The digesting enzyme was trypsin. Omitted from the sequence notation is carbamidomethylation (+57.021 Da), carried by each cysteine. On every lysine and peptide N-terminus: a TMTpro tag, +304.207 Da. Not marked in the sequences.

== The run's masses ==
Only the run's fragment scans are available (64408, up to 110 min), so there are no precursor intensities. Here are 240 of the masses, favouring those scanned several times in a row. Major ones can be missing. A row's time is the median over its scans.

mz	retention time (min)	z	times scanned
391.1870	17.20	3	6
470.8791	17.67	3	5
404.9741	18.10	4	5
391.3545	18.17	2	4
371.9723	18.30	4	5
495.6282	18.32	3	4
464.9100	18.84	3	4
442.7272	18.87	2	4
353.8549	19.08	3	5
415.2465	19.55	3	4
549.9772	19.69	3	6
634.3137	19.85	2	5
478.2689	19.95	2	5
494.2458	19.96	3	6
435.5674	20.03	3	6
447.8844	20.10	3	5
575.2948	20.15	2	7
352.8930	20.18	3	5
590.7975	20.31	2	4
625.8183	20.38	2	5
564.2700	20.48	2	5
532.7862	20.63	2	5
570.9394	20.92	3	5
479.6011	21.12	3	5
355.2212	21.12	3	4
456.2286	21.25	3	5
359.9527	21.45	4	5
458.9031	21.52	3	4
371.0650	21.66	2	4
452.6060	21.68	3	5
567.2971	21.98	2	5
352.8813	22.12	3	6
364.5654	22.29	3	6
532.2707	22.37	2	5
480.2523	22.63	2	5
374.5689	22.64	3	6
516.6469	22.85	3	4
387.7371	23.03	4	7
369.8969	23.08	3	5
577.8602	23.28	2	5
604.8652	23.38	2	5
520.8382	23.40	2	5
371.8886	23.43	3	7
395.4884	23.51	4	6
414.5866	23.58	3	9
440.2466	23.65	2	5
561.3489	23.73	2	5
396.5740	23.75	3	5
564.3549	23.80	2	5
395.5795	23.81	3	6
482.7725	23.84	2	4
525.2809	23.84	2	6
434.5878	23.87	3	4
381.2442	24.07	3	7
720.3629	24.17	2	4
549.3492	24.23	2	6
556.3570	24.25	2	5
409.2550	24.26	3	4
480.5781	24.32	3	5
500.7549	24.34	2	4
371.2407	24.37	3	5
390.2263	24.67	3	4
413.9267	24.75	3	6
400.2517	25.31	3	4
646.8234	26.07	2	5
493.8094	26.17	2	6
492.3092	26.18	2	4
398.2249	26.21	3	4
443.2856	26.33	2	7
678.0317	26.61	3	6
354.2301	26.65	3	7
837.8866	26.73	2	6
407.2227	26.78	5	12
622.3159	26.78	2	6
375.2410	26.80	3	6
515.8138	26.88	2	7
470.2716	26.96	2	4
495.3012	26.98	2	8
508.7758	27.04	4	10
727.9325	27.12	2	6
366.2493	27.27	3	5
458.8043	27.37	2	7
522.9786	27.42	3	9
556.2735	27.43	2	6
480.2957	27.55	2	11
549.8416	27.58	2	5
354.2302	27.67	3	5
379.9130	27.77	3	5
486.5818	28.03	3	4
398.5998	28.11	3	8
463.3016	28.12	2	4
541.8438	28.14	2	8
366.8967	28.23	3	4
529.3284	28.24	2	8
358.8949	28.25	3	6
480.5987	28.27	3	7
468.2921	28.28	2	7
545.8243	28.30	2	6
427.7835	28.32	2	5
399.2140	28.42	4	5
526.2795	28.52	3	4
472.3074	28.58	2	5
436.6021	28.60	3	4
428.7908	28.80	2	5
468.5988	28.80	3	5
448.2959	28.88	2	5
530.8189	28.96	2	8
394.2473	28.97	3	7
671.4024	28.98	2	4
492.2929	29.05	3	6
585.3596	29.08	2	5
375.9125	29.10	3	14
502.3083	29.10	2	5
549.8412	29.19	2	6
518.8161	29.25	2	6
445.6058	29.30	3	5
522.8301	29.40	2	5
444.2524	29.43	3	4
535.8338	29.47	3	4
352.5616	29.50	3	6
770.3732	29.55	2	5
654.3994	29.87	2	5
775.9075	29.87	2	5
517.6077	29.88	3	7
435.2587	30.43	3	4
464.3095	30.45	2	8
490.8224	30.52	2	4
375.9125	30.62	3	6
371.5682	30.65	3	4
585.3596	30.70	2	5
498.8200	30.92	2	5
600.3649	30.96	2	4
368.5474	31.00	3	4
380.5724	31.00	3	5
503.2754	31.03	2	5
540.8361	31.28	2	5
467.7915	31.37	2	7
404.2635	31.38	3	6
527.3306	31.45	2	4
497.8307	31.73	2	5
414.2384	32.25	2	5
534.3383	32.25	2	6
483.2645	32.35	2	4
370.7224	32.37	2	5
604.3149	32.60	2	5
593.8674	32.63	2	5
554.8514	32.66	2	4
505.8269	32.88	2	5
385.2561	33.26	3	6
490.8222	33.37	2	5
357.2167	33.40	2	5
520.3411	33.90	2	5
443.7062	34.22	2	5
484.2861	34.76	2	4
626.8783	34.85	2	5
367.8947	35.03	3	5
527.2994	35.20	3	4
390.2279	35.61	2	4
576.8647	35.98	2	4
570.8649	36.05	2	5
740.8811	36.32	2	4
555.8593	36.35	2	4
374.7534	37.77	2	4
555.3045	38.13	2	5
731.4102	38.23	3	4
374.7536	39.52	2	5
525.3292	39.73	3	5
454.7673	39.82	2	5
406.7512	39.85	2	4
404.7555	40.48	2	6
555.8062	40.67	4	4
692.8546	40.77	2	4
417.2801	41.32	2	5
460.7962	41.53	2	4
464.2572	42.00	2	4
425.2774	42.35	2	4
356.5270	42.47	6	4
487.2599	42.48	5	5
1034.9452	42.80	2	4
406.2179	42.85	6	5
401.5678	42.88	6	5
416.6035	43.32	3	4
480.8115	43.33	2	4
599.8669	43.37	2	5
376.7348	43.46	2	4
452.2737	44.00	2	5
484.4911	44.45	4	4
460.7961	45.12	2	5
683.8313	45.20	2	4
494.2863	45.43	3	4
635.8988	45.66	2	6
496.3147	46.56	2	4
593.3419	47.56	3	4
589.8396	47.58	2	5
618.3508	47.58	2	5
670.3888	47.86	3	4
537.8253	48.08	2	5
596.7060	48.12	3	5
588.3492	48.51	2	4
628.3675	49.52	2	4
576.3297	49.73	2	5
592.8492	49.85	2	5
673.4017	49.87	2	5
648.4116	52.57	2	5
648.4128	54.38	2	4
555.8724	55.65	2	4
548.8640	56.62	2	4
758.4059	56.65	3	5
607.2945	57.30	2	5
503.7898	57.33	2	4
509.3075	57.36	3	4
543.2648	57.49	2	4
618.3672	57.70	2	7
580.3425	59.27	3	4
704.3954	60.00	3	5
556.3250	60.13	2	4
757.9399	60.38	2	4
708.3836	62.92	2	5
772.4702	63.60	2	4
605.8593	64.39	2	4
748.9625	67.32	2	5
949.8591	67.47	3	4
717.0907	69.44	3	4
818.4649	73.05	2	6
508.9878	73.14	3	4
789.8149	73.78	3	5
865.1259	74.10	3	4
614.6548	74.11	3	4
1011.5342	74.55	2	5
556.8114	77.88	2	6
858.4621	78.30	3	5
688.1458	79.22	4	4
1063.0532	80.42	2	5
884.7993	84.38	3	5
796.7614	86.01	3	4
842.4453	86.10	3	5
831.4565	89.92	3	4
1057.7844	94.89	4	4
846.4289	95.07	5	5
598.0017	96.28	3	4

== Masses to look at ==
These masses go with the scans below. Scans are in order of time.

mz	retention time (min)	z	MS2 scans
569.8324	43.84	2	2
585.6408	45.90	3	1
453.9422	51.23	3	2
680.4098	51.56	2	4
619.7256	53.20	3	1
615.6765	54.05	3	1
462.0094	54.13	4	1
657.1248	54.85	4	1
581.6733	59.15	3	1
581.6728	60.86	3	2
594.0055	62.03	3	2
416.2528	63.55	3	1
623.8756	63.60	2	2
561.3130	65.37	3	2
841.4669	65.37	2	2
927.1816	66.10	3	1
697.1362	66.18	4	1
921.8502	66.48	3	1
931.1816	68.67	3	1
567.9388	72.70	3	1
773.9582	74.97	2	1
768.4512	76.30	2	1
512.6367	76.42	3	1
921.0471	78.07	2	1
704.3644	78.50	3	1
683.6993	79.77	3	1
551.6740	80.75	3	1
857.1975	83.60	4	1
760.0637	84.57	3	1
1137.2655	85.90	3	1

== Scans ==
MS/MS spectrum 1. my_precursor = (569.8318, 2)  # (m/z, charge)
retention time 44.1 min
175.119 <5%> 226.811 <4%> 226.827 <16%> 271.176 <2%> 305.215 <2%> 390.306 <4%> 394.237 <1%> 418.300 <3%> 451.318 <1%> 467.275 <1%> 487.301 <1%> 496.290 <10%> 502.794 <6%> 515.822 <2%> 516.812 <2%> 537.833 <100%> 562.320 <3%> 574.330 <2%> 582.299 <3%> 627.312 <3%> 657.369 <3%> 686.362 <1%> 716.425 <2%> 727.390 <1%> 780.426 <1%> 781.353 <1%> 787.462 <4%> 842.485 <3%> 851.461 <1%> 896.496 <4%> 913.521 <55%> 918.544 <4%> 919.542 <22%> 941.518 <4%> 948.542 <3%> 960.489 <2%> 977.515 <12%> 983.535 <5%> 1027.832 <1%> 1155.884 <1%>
Fragment ions: 175.119 -> y1, 487.301 -> y4, 574.330 -> y5, 418.300 -> b1, 780.426 -> b4, 851.461 -> b5, 271.176 -> y2-NH3, 657.369 -> y6-CH4SO, 716.425 -> b4-CH4SO, 787.462 -> b5-CH4SO, 390.306 -> a1, 537.833 -> p-CH4SO++, 305.215 -> intact tag
Putative IDs:
1) LM[+15.9949]SQALR - 0.90

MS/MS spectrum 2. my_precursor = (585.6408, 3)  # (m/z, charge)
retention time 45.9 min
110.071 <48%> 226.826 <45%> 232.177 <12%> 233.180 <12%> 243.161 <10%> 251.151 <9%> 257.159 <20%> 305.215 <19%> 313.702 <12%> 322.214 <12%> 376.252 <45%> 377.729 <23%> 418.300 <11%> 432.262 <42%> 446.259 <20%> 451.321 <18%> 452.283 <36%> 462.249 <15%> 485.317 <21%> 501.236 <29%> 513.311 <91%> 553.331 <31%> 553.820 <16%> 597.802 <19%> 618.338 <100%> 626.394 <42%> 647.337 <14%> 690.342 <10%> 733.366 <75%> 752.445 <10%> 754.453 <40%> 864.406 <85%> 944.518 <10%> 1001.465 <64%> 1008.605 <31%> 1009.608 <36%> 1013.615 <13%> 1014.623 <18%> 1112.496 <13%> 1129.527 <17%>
Fragment ions: 462.249 -> y4, 618.338 -> y6, 733.366 -> y7, 864.406 -> y8, 1001.465 -> y9, 501.236 -> y9++, 1129.527 -> y10, 690.342 -> y12++, 376.252 -> b1, 513.311 -> b2, 257.159 -> b2++, 626.394 -> b3, 313.702 -> b3++, 754.453 -> b4, 377.729 -> b4++, 446.259 -> b5++, 597.802 -> b8++, 647.337 -> b9++, 1112.496 -> y10-NH3, 485.317 -> a2, 251.151 -> int HL, 110.071 -> Imm-H, 305.215 -> intact tag
Putative IDs:
1) AHLQHMDGVMVGR - 0.99

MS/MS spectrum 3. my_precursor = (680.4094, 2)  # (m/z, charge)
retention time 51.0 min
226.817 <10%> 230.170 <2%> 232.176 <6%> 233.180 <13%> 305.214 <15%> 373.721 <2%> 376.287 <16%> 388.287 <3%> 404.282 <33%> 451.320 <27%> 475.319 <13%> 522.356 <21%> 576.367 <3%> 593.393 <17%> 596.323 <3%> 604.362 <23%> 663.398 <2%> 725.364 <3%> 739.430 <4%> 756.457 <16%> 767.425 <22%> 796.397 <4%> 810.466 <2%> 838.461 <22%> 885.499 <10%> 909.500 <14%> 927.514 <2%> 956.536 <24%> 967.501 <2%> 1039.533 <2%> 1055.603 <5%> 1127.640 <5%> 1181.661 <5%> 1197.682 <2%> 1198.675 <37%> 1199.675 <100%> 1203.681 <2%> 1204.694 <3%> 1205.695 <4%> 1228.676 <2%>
Fragment ions: 451.320 -> y1, 522.356 -> y2, 593.393 -> y3, 756.457 -> y4, 885.499 -> y5, 956.536 -> y6, 404.282 -> b1, 475.319 -> b2, 604.362 -> b3, 767.425 -> b4, 838.461 -> b5, 909.500 -> b6, 739.430 -> y4-NH3, 376.287 -> a1, 576.367 -> a3, 810.466 -> a5, 305.214 -> intact tag
Putative IDs:
1) VAEYAAK - 0.99

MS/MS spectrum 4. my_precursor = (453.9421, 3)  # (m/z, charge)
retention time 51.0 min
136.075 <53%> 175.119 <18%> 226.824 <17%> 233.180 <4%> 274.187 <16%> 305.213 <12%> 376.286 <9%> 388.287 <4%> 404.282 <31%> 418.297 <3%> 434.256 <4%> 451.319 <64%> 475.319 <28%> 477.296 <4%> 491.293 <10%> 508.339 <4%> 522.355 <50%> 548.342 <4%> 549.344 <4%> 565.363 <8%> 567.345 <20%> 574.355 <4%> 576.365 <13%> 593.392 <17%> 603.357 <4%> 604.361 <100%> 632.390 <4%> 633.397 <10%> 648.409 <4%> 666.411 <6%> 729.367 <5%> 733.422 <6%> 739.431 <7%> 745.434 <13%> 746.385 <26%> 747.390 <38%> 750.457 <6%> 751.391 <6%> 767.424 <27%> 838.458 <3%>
Same neutral mass as scan 3, at another charge and at about the same time. Recurring here: scan 3's b1, b2, b3, b4, b5, y1, y2 and y3.
Fragment ions: 451.319 -> y1, 522.355 -> y2, 593.392 -> y3, 404.282 -> b1, 475.319 -> b2, 604.361 -> b3, 767.424 -> b4, 838.458 -> b5, 739.431 -> y4-NH3, 376.286 -> a1, 576.365 -> a3, 136.075 -> Imm-Y, 305.213 -> intact tag
Putative IDs:
1) VAEYAAK - 0.99

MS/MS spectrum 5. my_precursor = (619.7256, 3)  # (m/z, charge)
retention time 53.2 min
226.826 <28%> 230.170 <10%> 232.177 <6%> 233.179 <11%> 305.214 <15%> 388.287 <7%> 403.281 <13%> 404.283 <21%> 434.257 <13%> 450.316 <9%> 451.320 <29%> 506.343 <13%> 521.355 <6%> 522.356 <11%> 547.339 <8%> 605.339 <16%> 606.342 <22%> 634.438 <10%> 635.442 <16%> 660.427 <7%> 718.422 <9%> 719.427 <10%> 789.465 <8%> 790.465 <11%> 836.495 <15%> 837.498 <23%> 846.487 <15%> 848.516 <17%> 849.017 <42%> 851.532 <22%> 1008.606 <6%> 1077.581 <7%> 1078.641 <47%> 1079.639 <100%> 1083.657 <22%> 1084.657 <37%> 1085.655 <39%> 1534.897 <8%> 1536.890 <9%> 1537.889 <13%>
Fragment ions: 451.320 -> y1, 506.343 -> y4++, 434.257 -> b1, 547.339 -> b2, 660.427 -> b3, 846.487 -> b5, 305.214 -> intact tag
Putative IDs:
1) EIIADGAKK - 0.90

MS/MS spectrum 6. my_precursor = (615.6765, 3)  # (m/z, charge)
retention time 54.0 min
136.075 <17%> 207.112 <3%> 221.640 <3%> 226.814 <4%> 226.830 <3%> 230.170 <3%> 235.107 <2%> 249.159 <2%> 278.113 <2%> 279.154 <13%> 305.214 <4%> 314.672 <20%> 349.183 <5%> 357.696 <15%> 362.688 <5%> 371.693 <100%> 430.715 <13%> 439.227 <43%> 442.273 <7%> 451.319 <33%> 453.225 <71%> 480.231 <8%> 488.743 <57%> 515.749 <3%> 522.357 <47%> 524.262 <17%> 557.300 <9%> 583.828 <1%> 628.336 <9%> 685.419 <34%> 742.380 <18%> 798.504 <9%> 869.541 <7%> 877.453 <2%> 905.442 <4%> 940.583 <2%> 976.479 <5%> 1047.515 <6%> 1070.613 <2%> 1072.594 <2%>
Fragment ions: 451.319 -> y1, 522.357 -> y2, 685.419 -> y3, 798.504 -> y4, 869.541 -> y5, 940.583 -> y6, 442.273 -> b1, 221.640 -> b1++, 557.300 -> b2, 279.154 -> b2++, 628.336 -> b3, 314.672 -> b3++, 742.380 -> b4, 371.693 -> b4++, 905.442 -> b5, 453.225 -> b5++, 976.479 -> b6, 488.743 -> b6++, 1047.515 -> b7, 524.262 -> b7++, 362.688 -> b4-H2O++, 480.231 -> b6-NH3++, 515.749 -> b7-NH3++, 877.453 -> a5, 207.112 -> int YA-CO, 235.107 -> int YA, 278.113 -> int NY, 136.075 -> Imm-Y, 305.214 -> intact tag
Putative IDs:
1) HDANYAALYAK - 0.99

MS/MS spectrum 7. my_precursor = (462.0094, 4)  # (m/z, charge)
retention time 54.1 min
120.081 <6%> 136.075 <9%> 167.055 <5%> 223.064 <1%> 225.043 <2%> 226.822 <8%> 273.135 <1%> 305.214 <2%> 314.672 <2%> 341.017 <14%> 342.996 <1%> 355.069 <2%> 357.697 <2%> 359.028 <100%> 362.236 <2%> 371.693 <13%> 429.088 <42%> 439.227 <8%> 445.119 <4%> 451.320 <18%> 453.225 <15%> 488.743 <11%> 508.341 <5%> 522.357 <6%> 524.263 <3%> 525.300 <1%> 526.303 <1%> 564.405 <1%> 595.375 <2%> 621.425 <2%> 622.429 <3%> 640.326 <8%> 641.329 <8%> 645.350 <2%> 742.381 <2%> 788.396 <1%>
Same neutral mass as scan 6, at another charge and at about the same time. The peaks in common include that scan's b3++, b4, b4++, b5++, b6++, b7++, y1 and y2.
Fragment ions: 451.320 -> y1, 522.357 -> y2, 314.672 -> b3++, 742.381 -> b4, 371.693 -> b4++, 453.225 -> b5++, 488.743 -> b6++, 524.263 -> b7++, 136.075 -> Imm-Y, 305.214 -> intact tag
Putative IDs:
1) HDANYAALYAK - 0.99

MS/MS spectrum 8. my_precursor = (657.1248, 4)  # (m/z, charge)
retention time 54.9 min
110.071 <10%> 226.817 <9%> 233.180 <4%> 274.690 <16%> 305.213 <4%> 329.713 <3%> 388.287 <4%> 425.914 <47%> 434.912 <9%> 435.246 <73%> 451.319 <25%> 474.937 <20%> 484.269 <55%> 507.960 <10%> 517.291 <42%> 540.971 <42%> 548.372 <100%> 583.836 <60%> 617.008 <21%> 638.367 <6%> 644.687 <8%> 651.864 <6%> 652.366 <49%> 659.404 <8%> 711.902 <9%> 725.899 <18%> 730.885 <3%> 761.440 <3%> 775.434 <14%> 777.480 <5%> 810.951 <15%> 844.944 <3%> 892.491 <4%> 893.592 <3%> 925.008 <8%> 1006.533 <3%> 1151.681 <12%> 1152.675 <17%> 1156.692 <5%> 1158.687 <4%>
Fragment ions: 451.319 -> y1, 548.372 -> y2, 274.690 -> y2++, 777.480 -> y4, 583.836 -> b5++, 652.366 -> b6++, 435.246 -> b6+++, 725.899 -> b7++, 484.269 -> b7+++, 775.434 -> b8++, 517.291 -> b8+++, 810.951 -> b9++, 540.971 -> b9+++, 925.008 -> b11++, 617.008 -> b11+++, 659.404 -> y3-NH3, 110.071 -> Imm-H, 305.213 -> intact tag
Putative IDs:
1) GKEQDHFVALDTQPK - 0.99

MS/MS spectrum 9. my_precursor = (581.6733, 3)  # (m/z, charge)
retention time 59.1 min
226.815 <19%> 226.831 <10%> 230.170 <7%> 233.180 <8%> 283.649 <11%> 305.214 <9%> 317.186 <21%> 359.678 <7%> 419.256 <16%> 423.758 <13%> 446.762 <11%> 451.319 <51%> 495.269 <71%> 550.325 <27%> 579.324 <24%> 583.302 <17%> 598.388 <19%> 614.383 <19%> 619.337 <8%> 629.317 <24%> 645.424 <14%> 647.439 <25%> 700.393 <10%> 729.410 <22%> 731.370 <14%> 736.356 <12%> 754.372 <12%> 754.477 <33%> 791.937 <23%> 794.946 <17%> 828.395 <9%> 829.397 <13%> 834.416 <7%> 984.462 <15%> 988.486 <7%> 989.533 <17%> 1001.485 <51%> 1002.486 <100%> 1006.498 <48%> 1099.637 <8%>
Fragment ions: 451.319 -> y1, 598.388 -> y2, 754.477 -> y4, 317.186 -> b3++, 989.533 -> b7, 495.269 -> b7++, 305.214 -> intact tag
Putative IDs:
1) RGDAGLN[+0.9840]GVFK - 0.45
2) something else - 0.55

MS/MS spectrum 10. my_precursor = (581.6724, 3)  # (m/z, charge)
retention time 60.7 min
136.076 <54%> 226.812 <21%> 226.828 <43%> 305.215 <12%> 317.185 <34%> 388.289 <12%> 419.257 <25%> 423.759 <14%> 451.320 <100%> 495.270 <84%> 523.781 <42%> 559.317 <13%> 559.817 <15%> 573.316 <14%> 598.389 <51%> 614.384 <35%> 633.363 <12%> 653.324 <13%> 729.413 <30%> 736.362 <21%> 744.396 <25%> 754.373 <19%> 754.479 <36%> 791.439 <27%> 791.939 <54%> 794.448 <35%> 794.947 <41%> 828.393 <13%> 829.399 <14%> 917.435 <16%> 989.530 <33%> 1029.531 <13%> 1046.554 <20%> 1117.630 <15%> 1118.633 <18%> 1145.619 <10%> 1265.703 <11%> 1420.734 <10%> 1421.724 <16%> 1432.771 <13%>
Fragment ions: 451.320 -> y1, 598.389 -> y2, 754.479 -> y4, 633.363 -> b3, 317.185 -> b3++, 989.530 -> b7, 495.270 -> b7++, 1046.554 -> b8, 523.781 -> b8++, 1145.619 -> b9, 573.316 -> b9++, 744.396 -> b5-NH3, 1029.531 -> b8-NH3, 1117.630 -> a9, 305.215 -> intact tag, 1118.633 -> a9 iso1
Putative IDs:
1) RGDAGLN[+0.9840]GVFK - 0.98

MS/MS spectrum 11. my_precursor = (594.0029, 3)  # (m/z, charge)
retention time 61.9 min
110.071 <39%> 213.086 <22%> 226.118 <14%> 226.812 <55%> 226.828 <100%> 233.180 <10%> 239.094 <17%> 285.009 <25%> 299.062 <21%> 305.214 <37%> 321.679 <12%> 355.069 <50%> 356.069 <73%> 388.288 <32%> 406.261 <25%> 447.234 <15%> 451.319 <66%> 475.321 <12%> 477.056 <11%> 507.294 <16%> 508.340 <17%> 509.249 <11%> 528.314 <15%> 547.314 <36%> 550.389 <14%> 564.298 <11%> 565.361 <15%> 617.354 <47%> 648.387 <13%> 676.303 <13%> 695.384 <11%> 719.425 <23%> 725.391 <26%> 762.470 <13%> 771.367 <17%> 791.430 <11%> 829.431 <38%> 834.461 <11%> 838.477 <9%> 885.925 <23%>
Fragment ions: 451.319 -> y1, 565.361 -> y2, 725.391 -> y3, 838.477 -> y4, 406.261 -> b1, 617.354 -> b3, 829.431 -> b5, 475.321 -> a2, 305.214 -> intact tag
Putative IDs:
1) TPNPDILCNK - 0.99

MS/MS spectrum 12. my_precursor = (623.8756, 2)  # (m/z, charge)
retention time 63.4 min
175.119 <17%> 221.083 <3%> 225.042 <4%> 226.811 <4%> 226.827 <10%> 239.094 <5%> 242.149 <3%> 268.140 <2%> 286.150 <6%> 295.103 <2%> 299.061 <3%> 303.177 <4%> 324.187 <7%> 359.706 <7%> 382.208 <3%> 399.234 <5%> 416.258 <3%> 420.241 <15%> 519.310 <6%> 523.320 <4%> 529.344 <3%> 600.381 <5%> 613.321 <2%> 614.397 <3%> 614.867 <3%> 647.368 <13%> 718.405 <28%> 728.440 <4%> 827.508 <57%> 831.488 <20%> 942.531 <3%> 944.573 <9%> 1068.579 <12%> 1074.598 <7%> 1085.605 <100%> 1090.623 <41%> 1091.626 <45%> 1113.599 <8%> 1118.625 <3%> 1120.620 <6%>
Fragment ions: 175.119 -> y1, 303.177 -> y2, 416.258 -> y3, 529.344 -> y4, 600.381 -> y5, 728.440 -> y6, 827.508 -> y7, 420.241 -> b1, 519.310 -> b2, 647.368 -> b3, 718.405 -> b4, 831.488 -> b5, 944.573 -> b6, 286.150 -> y2-NH3, 399.234 -> y3-NH3, 614.867 -> p-H2O++, 242.149 -> int LQ
Putative IDs:
1) DVQALLQR - 0.99

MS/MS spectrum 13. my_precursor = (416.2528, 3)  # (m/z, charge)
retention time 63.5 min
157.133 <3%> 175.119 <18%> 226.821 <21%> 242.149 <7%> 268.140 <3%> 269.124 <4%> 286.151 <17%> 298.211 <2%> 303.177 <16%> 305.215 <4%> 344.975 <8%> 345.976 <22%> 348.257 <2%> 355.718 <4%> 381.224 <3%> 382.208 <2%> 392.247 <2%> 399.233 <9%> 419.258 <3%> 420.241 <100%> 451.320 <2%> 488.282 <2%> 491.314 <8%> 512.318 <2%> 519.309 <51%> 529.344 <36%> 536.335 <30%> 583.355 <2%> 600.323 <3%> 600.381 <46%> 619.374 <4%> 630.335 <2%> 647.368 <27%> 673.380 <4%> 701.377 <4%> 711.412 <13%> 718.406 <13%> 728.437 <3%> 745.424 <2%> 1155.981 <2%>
The same neutral mass as scan 12, in a different charge state and at about the same time. The peaks in common include scan 12's b2, b3, b4, y1, y2, y4, y5 and y6.
Fragment ions: 175.119 -> y1, 303.177 -> y2, 529.344 -> y4, 600.381 -> y5, 728.437 -> y6, 420.241 -> b1, 519.309 -> b2, 647.368 -> b3, 718.406 -> b4, 286.151 -> y2-NH3, 399.233 -> y3-NH3, 512.318 -> y4-NH3, 583.355 -> y5-NH3, 711.412 -> y6-NH3, 630.335 -> b3-NH3, 701.377 -> b4-NH3, 392.247 -> a1, 491.314 -> a2, 619.374 -> a3, 242.149 -> int LQ, 298.211 -> int ALL, 305.215 -> intact tag
Putative IDs:
1) DVQALLQR - 0.99

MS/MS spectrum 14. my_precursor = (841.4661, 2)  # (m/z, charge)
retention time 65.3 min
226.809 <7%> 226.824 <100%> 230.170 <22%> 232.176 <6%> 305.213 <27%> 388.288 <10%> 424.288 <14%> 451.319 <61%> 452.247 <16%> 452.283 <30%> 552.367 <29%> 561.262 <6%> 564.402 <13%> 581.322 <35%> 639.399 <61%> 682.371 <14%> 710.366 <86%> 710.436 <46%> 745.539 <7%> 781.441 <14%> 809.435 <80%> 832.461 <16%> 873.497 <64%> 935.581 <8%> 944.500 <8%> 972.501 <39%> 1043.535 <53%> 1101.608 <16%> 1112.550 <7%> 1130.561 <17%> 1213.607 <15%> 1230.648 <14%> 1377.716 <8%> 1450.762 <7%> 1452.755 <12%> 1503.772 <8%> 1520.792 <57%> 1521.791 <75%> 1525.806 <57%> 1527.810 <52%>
Fragment ions: 451.319 -> y1, 552.367 -> y2, 639.399 -> y3, 710.436 -> y4, 873.497 -> y5, 1101.608 -> y7, 1230.648 -> y8, 452.283 -> b1, 581.322 -> b2, 710.366 -> b3, 809.435 -> b4, 972.501 -> b5, 1043.535 -> b6, 1130.561 -> b7, 1112.550 -> b7-H2O, 1213.607 -> b8-H2O, 424.288 -> a1, 682.371 -> a3, 781.441 -> a4, 944.500 -> a5, 832.461 -> p-H2O++, 305.213 -> intact tag
Putative IDs:
1) FEEVYASTK - 0.99

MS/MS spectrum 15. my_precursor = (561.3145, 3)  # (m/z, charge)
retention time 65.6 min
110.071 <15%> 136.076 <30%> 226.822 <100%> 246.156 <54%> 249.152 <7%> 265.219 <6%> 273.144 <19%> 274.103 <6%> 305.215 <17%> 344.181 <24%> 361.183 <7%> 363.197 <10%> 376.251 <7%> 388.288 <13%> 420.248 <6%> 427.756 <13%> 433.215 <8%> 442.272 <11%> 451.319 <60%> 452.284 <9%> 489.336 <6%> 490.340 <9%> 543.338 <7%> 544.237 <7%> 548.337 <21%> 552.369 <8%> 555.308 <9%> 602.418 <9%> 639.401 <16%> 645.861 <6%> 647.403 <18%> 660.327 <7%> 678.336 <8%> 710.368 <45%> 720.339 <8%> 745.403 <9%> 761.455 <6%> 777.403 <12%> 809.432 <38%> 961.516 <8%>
The same neutral mass as scan 14, at another charge and at about the same time. Shared peaks include that scan's b1, b3, b4, y1, y2 and y3.
Fragment ions: 451.319 -> y1, 552.369 -> y2, 639.401 -> y3, 452.284 -> b1, 710.368 -> b3, 809.432 -> b4, 555.308 -> p-H2O+++, 136.076 -> Imm-Y, 305.215 -> intact tag
Putative IDs:
1) FEEVYASTK - 0.99

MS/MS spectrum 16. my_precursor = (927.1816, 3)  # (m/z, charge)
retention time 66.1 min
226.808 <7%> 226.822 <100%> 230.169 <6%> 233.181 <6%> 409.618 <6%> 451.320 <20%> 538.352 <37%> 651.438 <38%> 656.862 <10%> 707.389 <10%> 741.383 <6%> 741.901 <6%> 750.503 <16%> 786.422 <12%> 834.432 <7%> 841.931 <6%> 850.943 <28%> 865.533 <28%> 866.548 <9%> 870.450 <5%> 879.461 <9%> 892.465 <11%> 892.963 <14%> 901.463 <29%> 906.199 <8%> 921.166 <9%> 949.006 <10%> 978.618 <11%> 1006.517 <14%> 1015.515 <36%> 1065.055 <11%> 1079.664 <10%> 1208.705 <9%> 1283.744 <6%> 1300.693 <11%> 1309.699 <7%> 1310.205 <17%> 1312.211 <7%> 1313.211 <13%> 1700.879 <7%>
Fragment ions: 451.320 -> y1, 538.352 -> y2, 651.438 -> y3, 750.503 -> y4, 865.533 -> y5, 978.618 -> y6, 1079.664 -> y7, 1208.705 -> y8, 656.862 -> b6++, 707.389 -> b7++, 786.422 -> b9++, 1700.879 -> b10, 850.943 -> b10++, 901.463 -> b11++, 1015.515 -> b13++, 1065.055 -> b14++, 741.901 -> b8-H2O++, 841.931 -> b10-H2O++, 892.465 -> b11-H2O++, 949.006 -> b12-H2O++, 1006.517 -> b13-H2O++, 892.963 -> b11-H2O++ iso1
Putative IDs:
1) EKGQM[+15.9949]NTSAETIDVLSK - 0.99

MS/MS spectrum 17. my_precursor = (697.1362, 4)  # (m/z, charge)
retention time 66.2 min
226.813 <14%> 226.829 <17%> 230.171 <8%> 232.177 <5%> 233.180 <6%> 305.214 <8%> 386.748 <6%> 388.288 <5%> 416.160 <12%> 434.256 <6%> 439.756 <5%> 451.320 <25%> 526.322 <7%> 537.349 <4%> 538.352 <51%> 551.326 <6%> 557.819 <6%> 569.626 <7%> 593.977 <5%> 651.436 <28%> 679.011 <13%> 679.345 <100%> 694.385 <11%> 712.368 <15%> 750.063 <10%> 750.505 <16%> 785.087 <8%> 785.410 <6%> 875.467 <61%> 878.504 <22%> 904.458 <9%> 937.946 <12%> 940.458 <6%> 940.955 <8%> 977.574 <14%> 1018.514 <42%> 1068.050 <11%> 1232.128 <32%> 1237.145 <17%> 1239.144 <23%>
Fragment ions: 451.320 -> y1, 538.352 -> y2, 651.436 -> y3, 750.505 -> y4, 434.256 -> b1, 526.322 -> b4++, 904.458 -> b11++, 1018.514 -> b13++, 1068.050 -> b14++, 305.214 -> intact tag
Putative IDs:
1) EKGQMNTSAETIDVLSK with a sodium ion in place of a proton (+21.982 Da); the site is not settled - 0.40
2) something else - 0.60

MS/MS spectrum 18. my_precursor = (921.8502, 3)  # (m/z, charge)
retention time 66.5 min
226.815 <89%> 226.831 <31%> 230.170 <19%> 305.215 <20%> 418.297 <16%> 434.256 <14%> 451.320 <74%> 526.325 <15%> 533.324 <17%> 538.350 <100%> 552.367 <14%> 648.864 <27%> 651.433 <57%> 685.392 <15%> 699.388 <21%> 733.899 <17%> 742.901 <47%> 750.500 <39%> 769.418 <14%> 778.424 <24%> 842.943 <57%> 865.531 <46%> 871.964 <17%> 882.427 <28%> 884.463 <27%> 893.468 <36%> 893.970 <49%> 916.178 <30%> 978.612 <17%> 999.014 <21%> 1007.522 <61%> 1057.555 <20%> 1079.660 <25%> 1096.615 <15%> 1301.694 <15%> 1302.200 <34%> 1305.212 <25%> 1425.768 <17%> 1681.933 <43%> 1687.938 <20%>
Compared with scan 16, this peptide measures about 15.99 Da lighter. Recurring here: scan 16's y1, y2, y3, y4, y5, y6 and y7. Shifted by that mass, divided by the ion's charge: scan 16's b6++ to 648.864, b7++ to 699.388, b9++ to 778.424, b10++ to 842.943, b11++ to 893.468.
Fragment ions: 451.320 -> y1, 538.350 -> y2, 651.433 -> y3, 750.500 -> y4, 865.531 -> y5, 978.612 -> y6, 1079.660 -> y7, 434.256 -> b1, 526.325 -> b4++, 648.864 -> b6++, 699.388 -> b7++, 742.901 -> b8++, 778.424 -> b9++, 842.943 -> b10++, 893.468 -> b11++, 1007.522 -> b13++, 733.899 -> b8-H2O++, 769.418 -> b9-H2O++, 884.463 -> b11-H2O++, 999.014 -> b13-NH3++, 916.178 -> p-NH3+++, 305.215 -> intact tag, 893.970 -> b11++ iso1
Putative IDs:
1) EKGQMNTSAETIDVLSK - 0.99

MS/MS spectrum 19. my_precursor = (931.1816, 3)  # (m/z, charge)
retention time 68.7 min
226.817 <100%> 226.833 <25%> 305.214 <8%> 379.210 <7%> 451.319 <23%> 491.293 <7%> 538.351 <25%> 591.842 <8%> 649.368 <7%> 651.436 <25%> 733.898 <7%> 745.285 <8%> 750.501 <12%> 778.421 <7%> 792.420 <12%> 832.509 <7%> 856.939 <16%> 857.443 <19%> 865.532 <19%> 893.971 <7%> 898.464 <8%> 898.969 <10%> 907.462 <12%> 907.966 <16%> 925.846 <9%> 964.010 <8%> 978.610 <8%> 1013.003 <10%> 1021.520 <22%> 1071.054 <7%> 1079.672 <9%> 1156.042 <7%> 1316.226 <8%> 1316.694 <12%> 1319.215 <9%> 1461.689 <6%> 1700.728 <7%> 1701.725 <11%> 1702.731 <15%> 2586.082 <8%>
Compared with scan 18, the neutral mass is about 27.99 Da heavier. Shared peaks include that scan's y1, y2, y3, y4, y5, y6 and y7. Shifted by that mass, divided by the ion's charge: that scan's b9++ to 792.420, b10++ to 856.939, b11++ to 907.462, b13++ to 1021.520.
Fragment ions: 451.319 -> y1, 538.351 -> y2, 651.436 -> y3, 750.501 -> y4, 865.532 -> y5, 978.610 -> y6, 1079.672 -> y7, 591.842 -> b5++, 792.420 -> b9++, 856.939 -> b10++, 907.462 -> b11++, 964.010 -> b12++, 1021.520 -> b13++, 1071.054 -> b14++, 898.464 -> b11-H2O++, 1013.003 -> b13-NH3++, 305.214 -> intact tag, 857.443 -> b10++ iso1, 898.969 -> b11-H2O++ iso1, 907.966 -> b11++ iso1
Putative IDs:
1) EKGQMNTS[+27.9949]AETIDVLSK - 0.60
2) EKGQMNT[+27.9949]SAETIDVLSK - 0.30
3) something else - 0.10
Too few site-determining ions to place the modification firmly.

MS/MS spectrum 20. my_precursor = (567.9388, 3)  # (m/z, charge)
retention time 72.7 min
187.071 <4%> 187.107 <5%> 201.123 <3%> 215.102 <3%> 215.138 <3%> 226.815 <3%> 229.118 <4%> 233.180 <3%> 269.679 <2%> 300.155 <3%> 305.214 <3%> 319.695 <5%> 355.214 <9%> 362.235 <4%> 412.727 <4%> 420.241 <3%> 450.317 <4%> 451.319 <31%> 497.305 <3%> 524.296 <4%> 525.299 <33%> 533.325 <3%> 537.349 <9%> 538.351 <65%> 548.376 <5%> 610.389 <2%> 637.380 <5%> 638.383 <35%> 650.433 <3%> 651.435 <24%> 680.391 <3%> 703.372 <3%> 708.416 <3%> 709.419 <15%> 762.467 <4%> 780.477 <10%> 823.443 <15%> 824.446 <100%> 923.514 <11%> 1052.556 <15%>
Fragment ions: 533.325 -> b2, 680.391 -> b3, 305.214 -> intact tag
Putative IDs:
1) VEFMWDDYHR - 0.60
2) something else - 0.40

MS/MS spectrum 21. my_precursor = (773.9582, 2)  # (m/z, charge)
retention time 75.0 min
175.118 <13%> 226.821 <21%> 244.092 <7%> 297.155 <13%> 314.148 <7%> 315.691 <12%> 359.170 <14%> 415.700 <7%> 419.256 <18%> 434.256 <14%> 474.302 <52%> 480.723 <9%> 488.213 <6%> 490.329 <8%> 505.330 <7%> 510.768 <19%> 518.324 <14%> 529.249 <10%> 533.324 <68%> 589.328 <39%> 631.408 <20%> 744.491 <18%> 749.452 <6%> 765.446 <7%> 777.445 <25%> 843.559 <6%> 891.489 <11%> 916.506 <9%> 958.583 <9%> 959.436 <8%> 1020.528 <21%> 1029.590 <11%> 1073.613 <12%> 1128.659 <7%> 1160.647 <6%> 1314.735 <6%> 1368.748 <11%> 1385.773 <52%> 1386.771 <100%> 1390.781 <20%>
Fragment ions: 175.118 -> y1, 474.302 -> y4, 589.328 -> y5, 916.506 -> y8, 1029.590 -> y9, 1128.659 -> y10, 419.256 -> b1, 518.324 -> b2, 631.408 -> b3, 744.491 -> b4, 843.559 -> b5, 958.583 -> b6, 1073.613 -> b7, 1160.647 -> b8, 490.329 -> a2, 765.446 -> p-NH3++
Putative IDs:
1) NVLLVDDSIVR - 0.99

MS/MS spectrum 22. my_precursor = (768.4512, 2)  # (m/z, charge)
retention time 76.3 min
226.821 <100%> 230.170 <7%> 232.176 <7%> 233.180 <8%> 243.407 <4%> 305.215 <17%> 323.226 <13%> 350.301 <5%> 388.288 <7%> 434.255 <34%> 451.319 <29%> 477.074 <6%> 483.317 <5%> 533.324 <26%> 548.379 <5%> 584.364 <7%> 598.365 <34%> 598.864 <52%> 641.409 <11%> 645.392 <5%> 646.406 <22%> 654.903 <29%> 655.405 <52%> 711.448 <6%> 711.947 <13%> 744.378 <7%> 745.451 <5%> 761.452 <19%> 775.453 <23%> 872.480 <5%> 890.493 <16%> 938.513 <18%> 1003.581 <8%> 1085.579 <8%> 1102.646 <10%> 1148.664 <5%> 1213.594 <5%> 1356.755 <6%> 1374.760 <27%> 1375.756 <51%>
Fragment ions: 451.319 -> y1, 761.452 -> y3, 890.493 -> y4, 1003.581 -> y5, 1102.646 -> y6, 434.255 -> b1, 533.324 -> b2, 646.406 -> b3, 775.453 -> b4, 938.513 -> b5, 1085.579 -> b6, 872.480 -> y4-H2O, 305.215 -> intact tag
Putative IDs:
1) EVIEYFK - 0.99

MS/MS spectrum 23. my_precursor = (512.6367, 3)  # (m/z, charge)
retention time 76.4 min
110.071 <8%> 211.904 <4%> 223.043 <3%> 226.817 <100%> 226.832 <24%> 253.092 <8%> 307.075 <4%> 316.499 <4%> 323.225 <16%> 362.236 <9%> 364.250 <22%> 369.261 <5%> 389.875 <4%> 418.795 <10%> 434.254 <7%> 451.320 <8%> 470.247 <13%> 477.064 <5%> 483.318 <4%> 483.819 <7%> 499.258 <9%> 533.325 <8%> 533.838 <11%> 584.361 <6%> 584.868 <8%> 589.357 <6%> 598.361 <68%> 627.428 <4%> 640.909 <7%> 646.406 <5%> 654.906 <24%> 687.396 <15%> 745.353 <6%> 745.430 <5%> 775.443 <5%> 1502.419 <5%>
The same neutral mass as scan 22, in a different charge state and at about the same time. The peaks in common include that scan's b1, b2, b3, b4 and y1.
Fragment ions: 451.320 -> y1, 434.254 -> b1, 533.325 -> b2, 646.406 -> b3, 775.443 -> b4
Putative IDs:
1) EVIEYFK - 0.90

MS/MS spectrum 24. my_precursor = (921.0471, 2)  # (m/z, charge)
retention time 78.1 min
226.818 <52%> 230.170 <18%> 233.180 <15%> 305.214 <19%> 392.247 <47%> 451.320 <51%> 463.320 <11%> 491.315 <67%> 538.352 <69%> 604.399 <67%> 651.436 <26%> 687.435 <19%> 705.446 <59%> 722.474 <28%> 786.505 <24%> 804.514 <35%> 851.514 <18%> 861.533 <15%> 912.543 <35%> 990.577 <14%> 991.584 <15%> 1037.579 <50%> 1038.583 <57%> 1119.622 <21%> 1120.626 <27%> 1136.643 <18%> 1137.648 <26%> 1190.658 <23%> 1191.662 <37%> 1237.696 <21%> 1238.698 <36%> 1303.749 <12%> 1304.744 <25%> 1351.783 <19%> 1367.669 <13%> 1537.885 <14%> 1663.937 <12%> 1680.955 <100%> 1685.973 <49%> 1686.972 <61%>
Fragment ions: 451.320 -> y1, 538.352 -> y2, 651.436 -> y3, 722.474 -> y4, 851.514 -> y5, 1037.579 -> y7, 1136.643 -> y8, 1237.696 -> y9, 392.247 -> b1, 491.315 -> b2, 604.399 -> b3, 705.446 -> b4, 804.514 -> b5, 861.533 -> b6, 990.577 -> b7, 1119.622 -> b8, 1190.658 -> b9, 1303.749 -> b10, 687.435 -> b4-H2O, 786.505 -> b5-H2O, 463.320 -> a2, 912.543 -> p-NH3++, 305.214 -> intact tag, 991.584 -> b7 iso1, 1038.583 -> y7 iso1, 1120.626 -> b8 iso1
Putative IDs:
1) SVLTVGEEALSK - 0.99

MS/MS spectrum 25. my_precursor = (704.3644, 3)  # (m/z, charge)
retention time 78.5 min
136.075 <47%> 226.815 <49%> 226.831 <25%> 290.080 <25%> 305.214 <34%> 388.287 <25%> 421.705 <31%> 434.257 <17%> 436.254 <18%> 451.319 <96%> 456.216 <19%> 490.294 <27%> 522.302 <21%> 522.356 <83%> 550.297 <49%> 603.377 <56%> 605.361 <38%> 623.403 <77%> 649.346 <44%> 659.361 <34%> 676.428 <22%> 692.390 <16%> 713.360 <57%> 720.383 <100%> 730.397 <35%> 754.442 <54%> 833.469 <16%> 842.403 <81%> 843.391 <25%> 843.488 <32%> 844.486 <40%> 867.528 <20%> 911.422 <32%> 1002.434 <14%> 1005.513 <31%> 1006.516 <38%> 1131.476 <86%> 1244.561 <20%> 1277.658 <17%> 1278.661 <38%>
Fragment ions: 451.319 -> y1, 522.356 -> y2, 623.403 -> y3, 754.442 -> y4, 867.528 -> y5, 436.254 -> b1, 550.297 -> b2, 713.360 -> b3, 842.403 -> b4, 1002.434 -> b5, 1131.476 -> b6, 1244.561 -> b7, 522.302 -> a2, 290.080 -> int EC, 136.075 -> Imm-Y, 305.214 -> intact tag
Putative IDs:
1) MNYECEILMTAK - 0.99
Likely co-fragmented peptide: ESQAIGDYVLAHAYLR (3+), giving 649.346 -> b3, 659.361 -> y5, 720.383 -> b4, 730.397 -> y6, 833.469 -> b5, 843.488 -> y7, 1005.513 -> b7, 1277.658 -> y11

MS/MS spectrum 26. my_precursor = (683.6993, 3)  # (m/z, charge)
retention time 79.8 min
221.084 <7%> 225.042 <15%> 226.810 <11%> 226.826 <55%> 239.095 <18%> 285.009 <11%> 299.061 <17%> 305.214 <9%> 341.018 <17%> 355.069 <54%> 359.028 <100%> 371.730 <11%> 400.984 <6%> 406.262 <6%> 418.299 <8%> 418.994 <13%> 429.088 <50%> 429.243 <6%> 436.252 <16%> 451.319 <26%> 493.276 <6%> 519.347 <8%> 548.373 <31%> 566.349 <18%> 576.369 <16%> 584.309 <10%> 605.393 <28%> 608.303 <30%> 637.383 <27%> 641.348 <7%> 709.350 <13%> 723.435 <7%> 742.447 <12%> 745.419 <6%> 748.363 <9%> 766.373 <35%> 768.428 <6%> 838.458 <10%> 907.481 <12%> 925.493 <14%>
Fragment ions: 451.319 -> y1, 566.349 -> y2, 637.383 -> y3, 768.428 -> y4, 406.262 -> b1, 519.347 -> b2, 576.369 -> b3, 723.435 -> b4, 838.458 -> b5, 925.493 -> b6, 907.481 -> b6-H2O, 548.373 -> a3, 305.214 -> intact tag
Putative IDs:
1) TLGFN[+0.9840]SLDQMADK - 0.99

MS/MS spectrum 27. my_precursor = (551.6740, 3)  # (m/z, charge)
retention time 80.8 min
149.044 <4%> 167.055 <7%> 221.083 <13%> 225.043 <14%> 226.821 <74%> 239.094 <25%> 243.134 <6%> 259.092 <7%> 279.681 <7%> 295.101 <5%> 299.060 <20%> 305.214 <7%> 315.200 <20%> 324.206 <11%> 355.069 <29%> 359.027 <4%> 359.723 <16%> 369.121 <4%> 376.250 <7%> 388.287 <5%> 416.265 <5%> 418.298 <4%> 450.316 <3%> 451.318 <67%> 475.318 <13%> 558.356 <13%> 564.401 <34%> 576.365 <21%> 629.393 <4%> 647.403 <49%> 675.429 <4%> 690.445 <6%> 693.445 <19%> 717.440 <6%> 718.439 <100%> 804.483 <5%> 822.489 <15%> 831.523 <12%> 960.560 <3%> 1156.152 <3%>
Fragment ions: 451.318 -> y1, 564.401 -> y2, 693.445 -> y3, 822.489 -> y4, 376.250 -> b1, 647.403 -> b4, 718.439 -> b5, 831.523 -> b6, 960.560 -> b7, 675.429 -> y3-H2O, 804.483 -> y4-H2O, 629.393 -> b4-H2O, 690.445 -> a5, 243.134 -> int LE, 259.092 -> int EE, 305.214 -> intact tag
Putative IDs:
1) ATGLALEELK - 0.99

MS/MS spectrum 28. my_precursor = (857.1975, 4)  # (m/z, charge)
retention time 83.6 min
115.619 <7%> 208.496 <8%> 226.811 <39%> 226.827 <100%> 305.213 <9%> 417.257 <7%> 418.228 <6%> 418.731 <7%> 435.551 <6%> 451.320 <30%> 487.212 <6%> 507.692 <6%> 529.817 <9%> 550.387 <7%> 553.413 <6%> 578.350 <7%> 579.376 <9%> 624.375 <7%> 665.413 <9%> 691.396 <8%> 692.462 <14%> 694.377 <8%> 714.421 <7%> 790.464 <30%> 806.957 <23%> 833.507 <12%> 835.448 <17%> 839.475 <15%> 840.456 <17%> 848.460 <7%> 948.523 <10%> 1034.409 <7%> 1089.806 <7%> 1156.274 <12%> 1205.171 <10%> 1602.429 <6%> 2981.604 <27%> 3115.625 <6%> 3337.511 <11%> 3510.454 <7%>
Fragment ions: 451.320 -> y1, 550.387 -> y2, 665.413 -> y3, 833.507 -> y5, 417.257 -> y5++, 578.350 -> b3, 835.448 -> b5, 948.523 -> b6, 305.213 -> intact tag
Putative IDs:
1) SSVQEILAYNPDGIM[+15.9949]LTNGPGDPADVK - 0.90

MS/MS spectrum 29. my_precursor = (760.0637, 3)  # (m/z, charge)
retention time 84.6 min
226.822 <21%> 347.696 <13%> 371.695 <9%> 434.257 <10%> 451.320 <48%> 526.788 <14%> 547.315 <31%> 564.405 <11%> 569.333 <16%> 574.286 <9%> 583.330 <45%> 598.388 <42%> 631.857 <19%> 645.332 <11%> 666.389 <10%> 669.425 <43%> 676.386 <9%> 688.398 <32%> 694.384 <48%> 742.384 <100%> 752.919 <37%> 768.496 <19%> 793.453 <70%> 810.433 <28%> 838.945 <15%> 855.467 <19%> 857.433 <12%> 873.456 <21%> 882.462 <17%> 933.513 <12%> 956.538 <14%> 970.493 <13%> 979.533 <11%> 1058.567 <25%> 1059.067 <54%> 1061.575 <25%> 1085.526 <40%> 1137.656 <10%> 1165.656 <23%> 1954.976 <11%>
Fragment ions: 645.332 -> y6, 742.384 -> y7, 371.695 -> y7++, 855.467 -> y8, 970.493 -> y9, 1085.526 -> y10, 547.315 -> b2, 694.384 -> b3, 793.453 -> b4, 979.533 -> b5, 857.433 -> y15-H2O++, 666.389 -> a3
Putative IDs:
1) NQFVWTIDDIPAGVENR - 0.99

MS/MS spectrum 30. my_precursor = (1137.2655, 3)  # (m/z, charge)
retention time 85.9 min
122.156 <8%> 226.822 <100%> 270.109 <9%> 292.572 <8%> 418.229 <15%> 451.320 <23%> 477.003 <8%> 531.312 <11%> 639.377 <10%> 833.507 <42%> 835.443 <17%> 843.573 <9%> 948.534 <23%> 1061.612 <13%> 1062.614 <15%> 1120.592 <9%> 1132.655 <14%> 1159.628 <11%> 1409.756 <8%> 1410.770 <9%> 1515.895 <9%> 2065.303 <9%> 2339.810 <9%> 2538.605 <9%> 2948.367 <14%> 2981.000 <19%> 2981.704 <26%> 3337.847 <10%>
Relative to scan 28, this peptide measures about 15.99 Da lighter. Recurring here: scan 28's b5, b6, y1 and y5.
Fragment ions: 451.320 -> y1, 833.507 -> y5, 1159.628 -> y9, 835.443 -> b5, 948.534 -> b6, 1061.612 -> b7, 1132.655 -> b8, 1409.756 -> b10, 270.109 -> int PDG, 1062.614 -> b7 iso1, 1410.770 -> b10 iso1
Putative IDs:
1) SSVQEILAYNPDGIMLTNGPGDPADVK - 0.90

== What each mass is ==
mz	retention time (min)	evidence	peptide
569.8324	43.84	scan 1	LM[+15.9949]SQALR
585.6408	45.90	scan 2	AHLQHMDGVMVGR
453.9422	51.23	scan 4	VAEYAAK
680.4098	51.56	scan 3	VAEYAAK
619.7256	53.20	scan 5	EIIADGAKK
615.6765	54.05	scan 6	HDANYAALYAK
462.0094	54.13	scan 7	HDANYAALYAK
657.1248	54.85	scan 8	GKEQDHFVALDTQPK
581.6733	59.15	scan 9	RGDAGLN[+0.9840]GVFK (only a guess)
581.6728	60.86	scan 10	RGDAGLN[+0.9840]GVFK
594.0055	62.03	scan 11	TPNPDILCNK
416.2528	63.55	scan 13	DVQALLQR
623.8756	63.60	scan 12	DVQALLQR
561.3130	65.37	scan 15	FEEVYASTK
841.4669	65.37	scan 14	FEEVYASTK
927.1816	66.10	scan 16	EKGQM[+15.9949]NTSAETIDVLSK
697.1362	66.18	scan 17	EKGQMNTSAETIDVLSK and a sodium ion in place of a proton (+21.982 Da), position not fixed by the fragments (only a guess)
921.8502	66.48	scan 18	EKGQMNTSAETIDVLSK
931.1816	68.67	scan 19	EKGQMNTS[+27.9949]AETIDVLSK (site uncertain)
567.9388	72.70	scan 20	VEFMWDDYHR (uncertain)
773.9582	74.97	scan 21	NVLLVDDSIVR
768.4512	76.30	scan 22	EVIEYFK
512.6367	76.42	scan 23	EVIEYFK
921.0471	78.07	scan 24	SVLTVGEEALSK
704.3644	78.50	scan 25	MNYECEILMTAK
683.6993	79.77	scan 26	TLGFN[+0.9840]SLDQMADK
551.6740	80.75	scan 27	ATGLALEELK
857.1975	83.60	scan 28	SSVQEILAYNPDGIM[+15.9949]LTNGPGDPADVK
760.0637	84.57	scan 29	NQFVWTIDDIPAGVENR
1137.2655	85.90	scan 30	SSVQEILAYNPDGIMLTNGPGDPADVK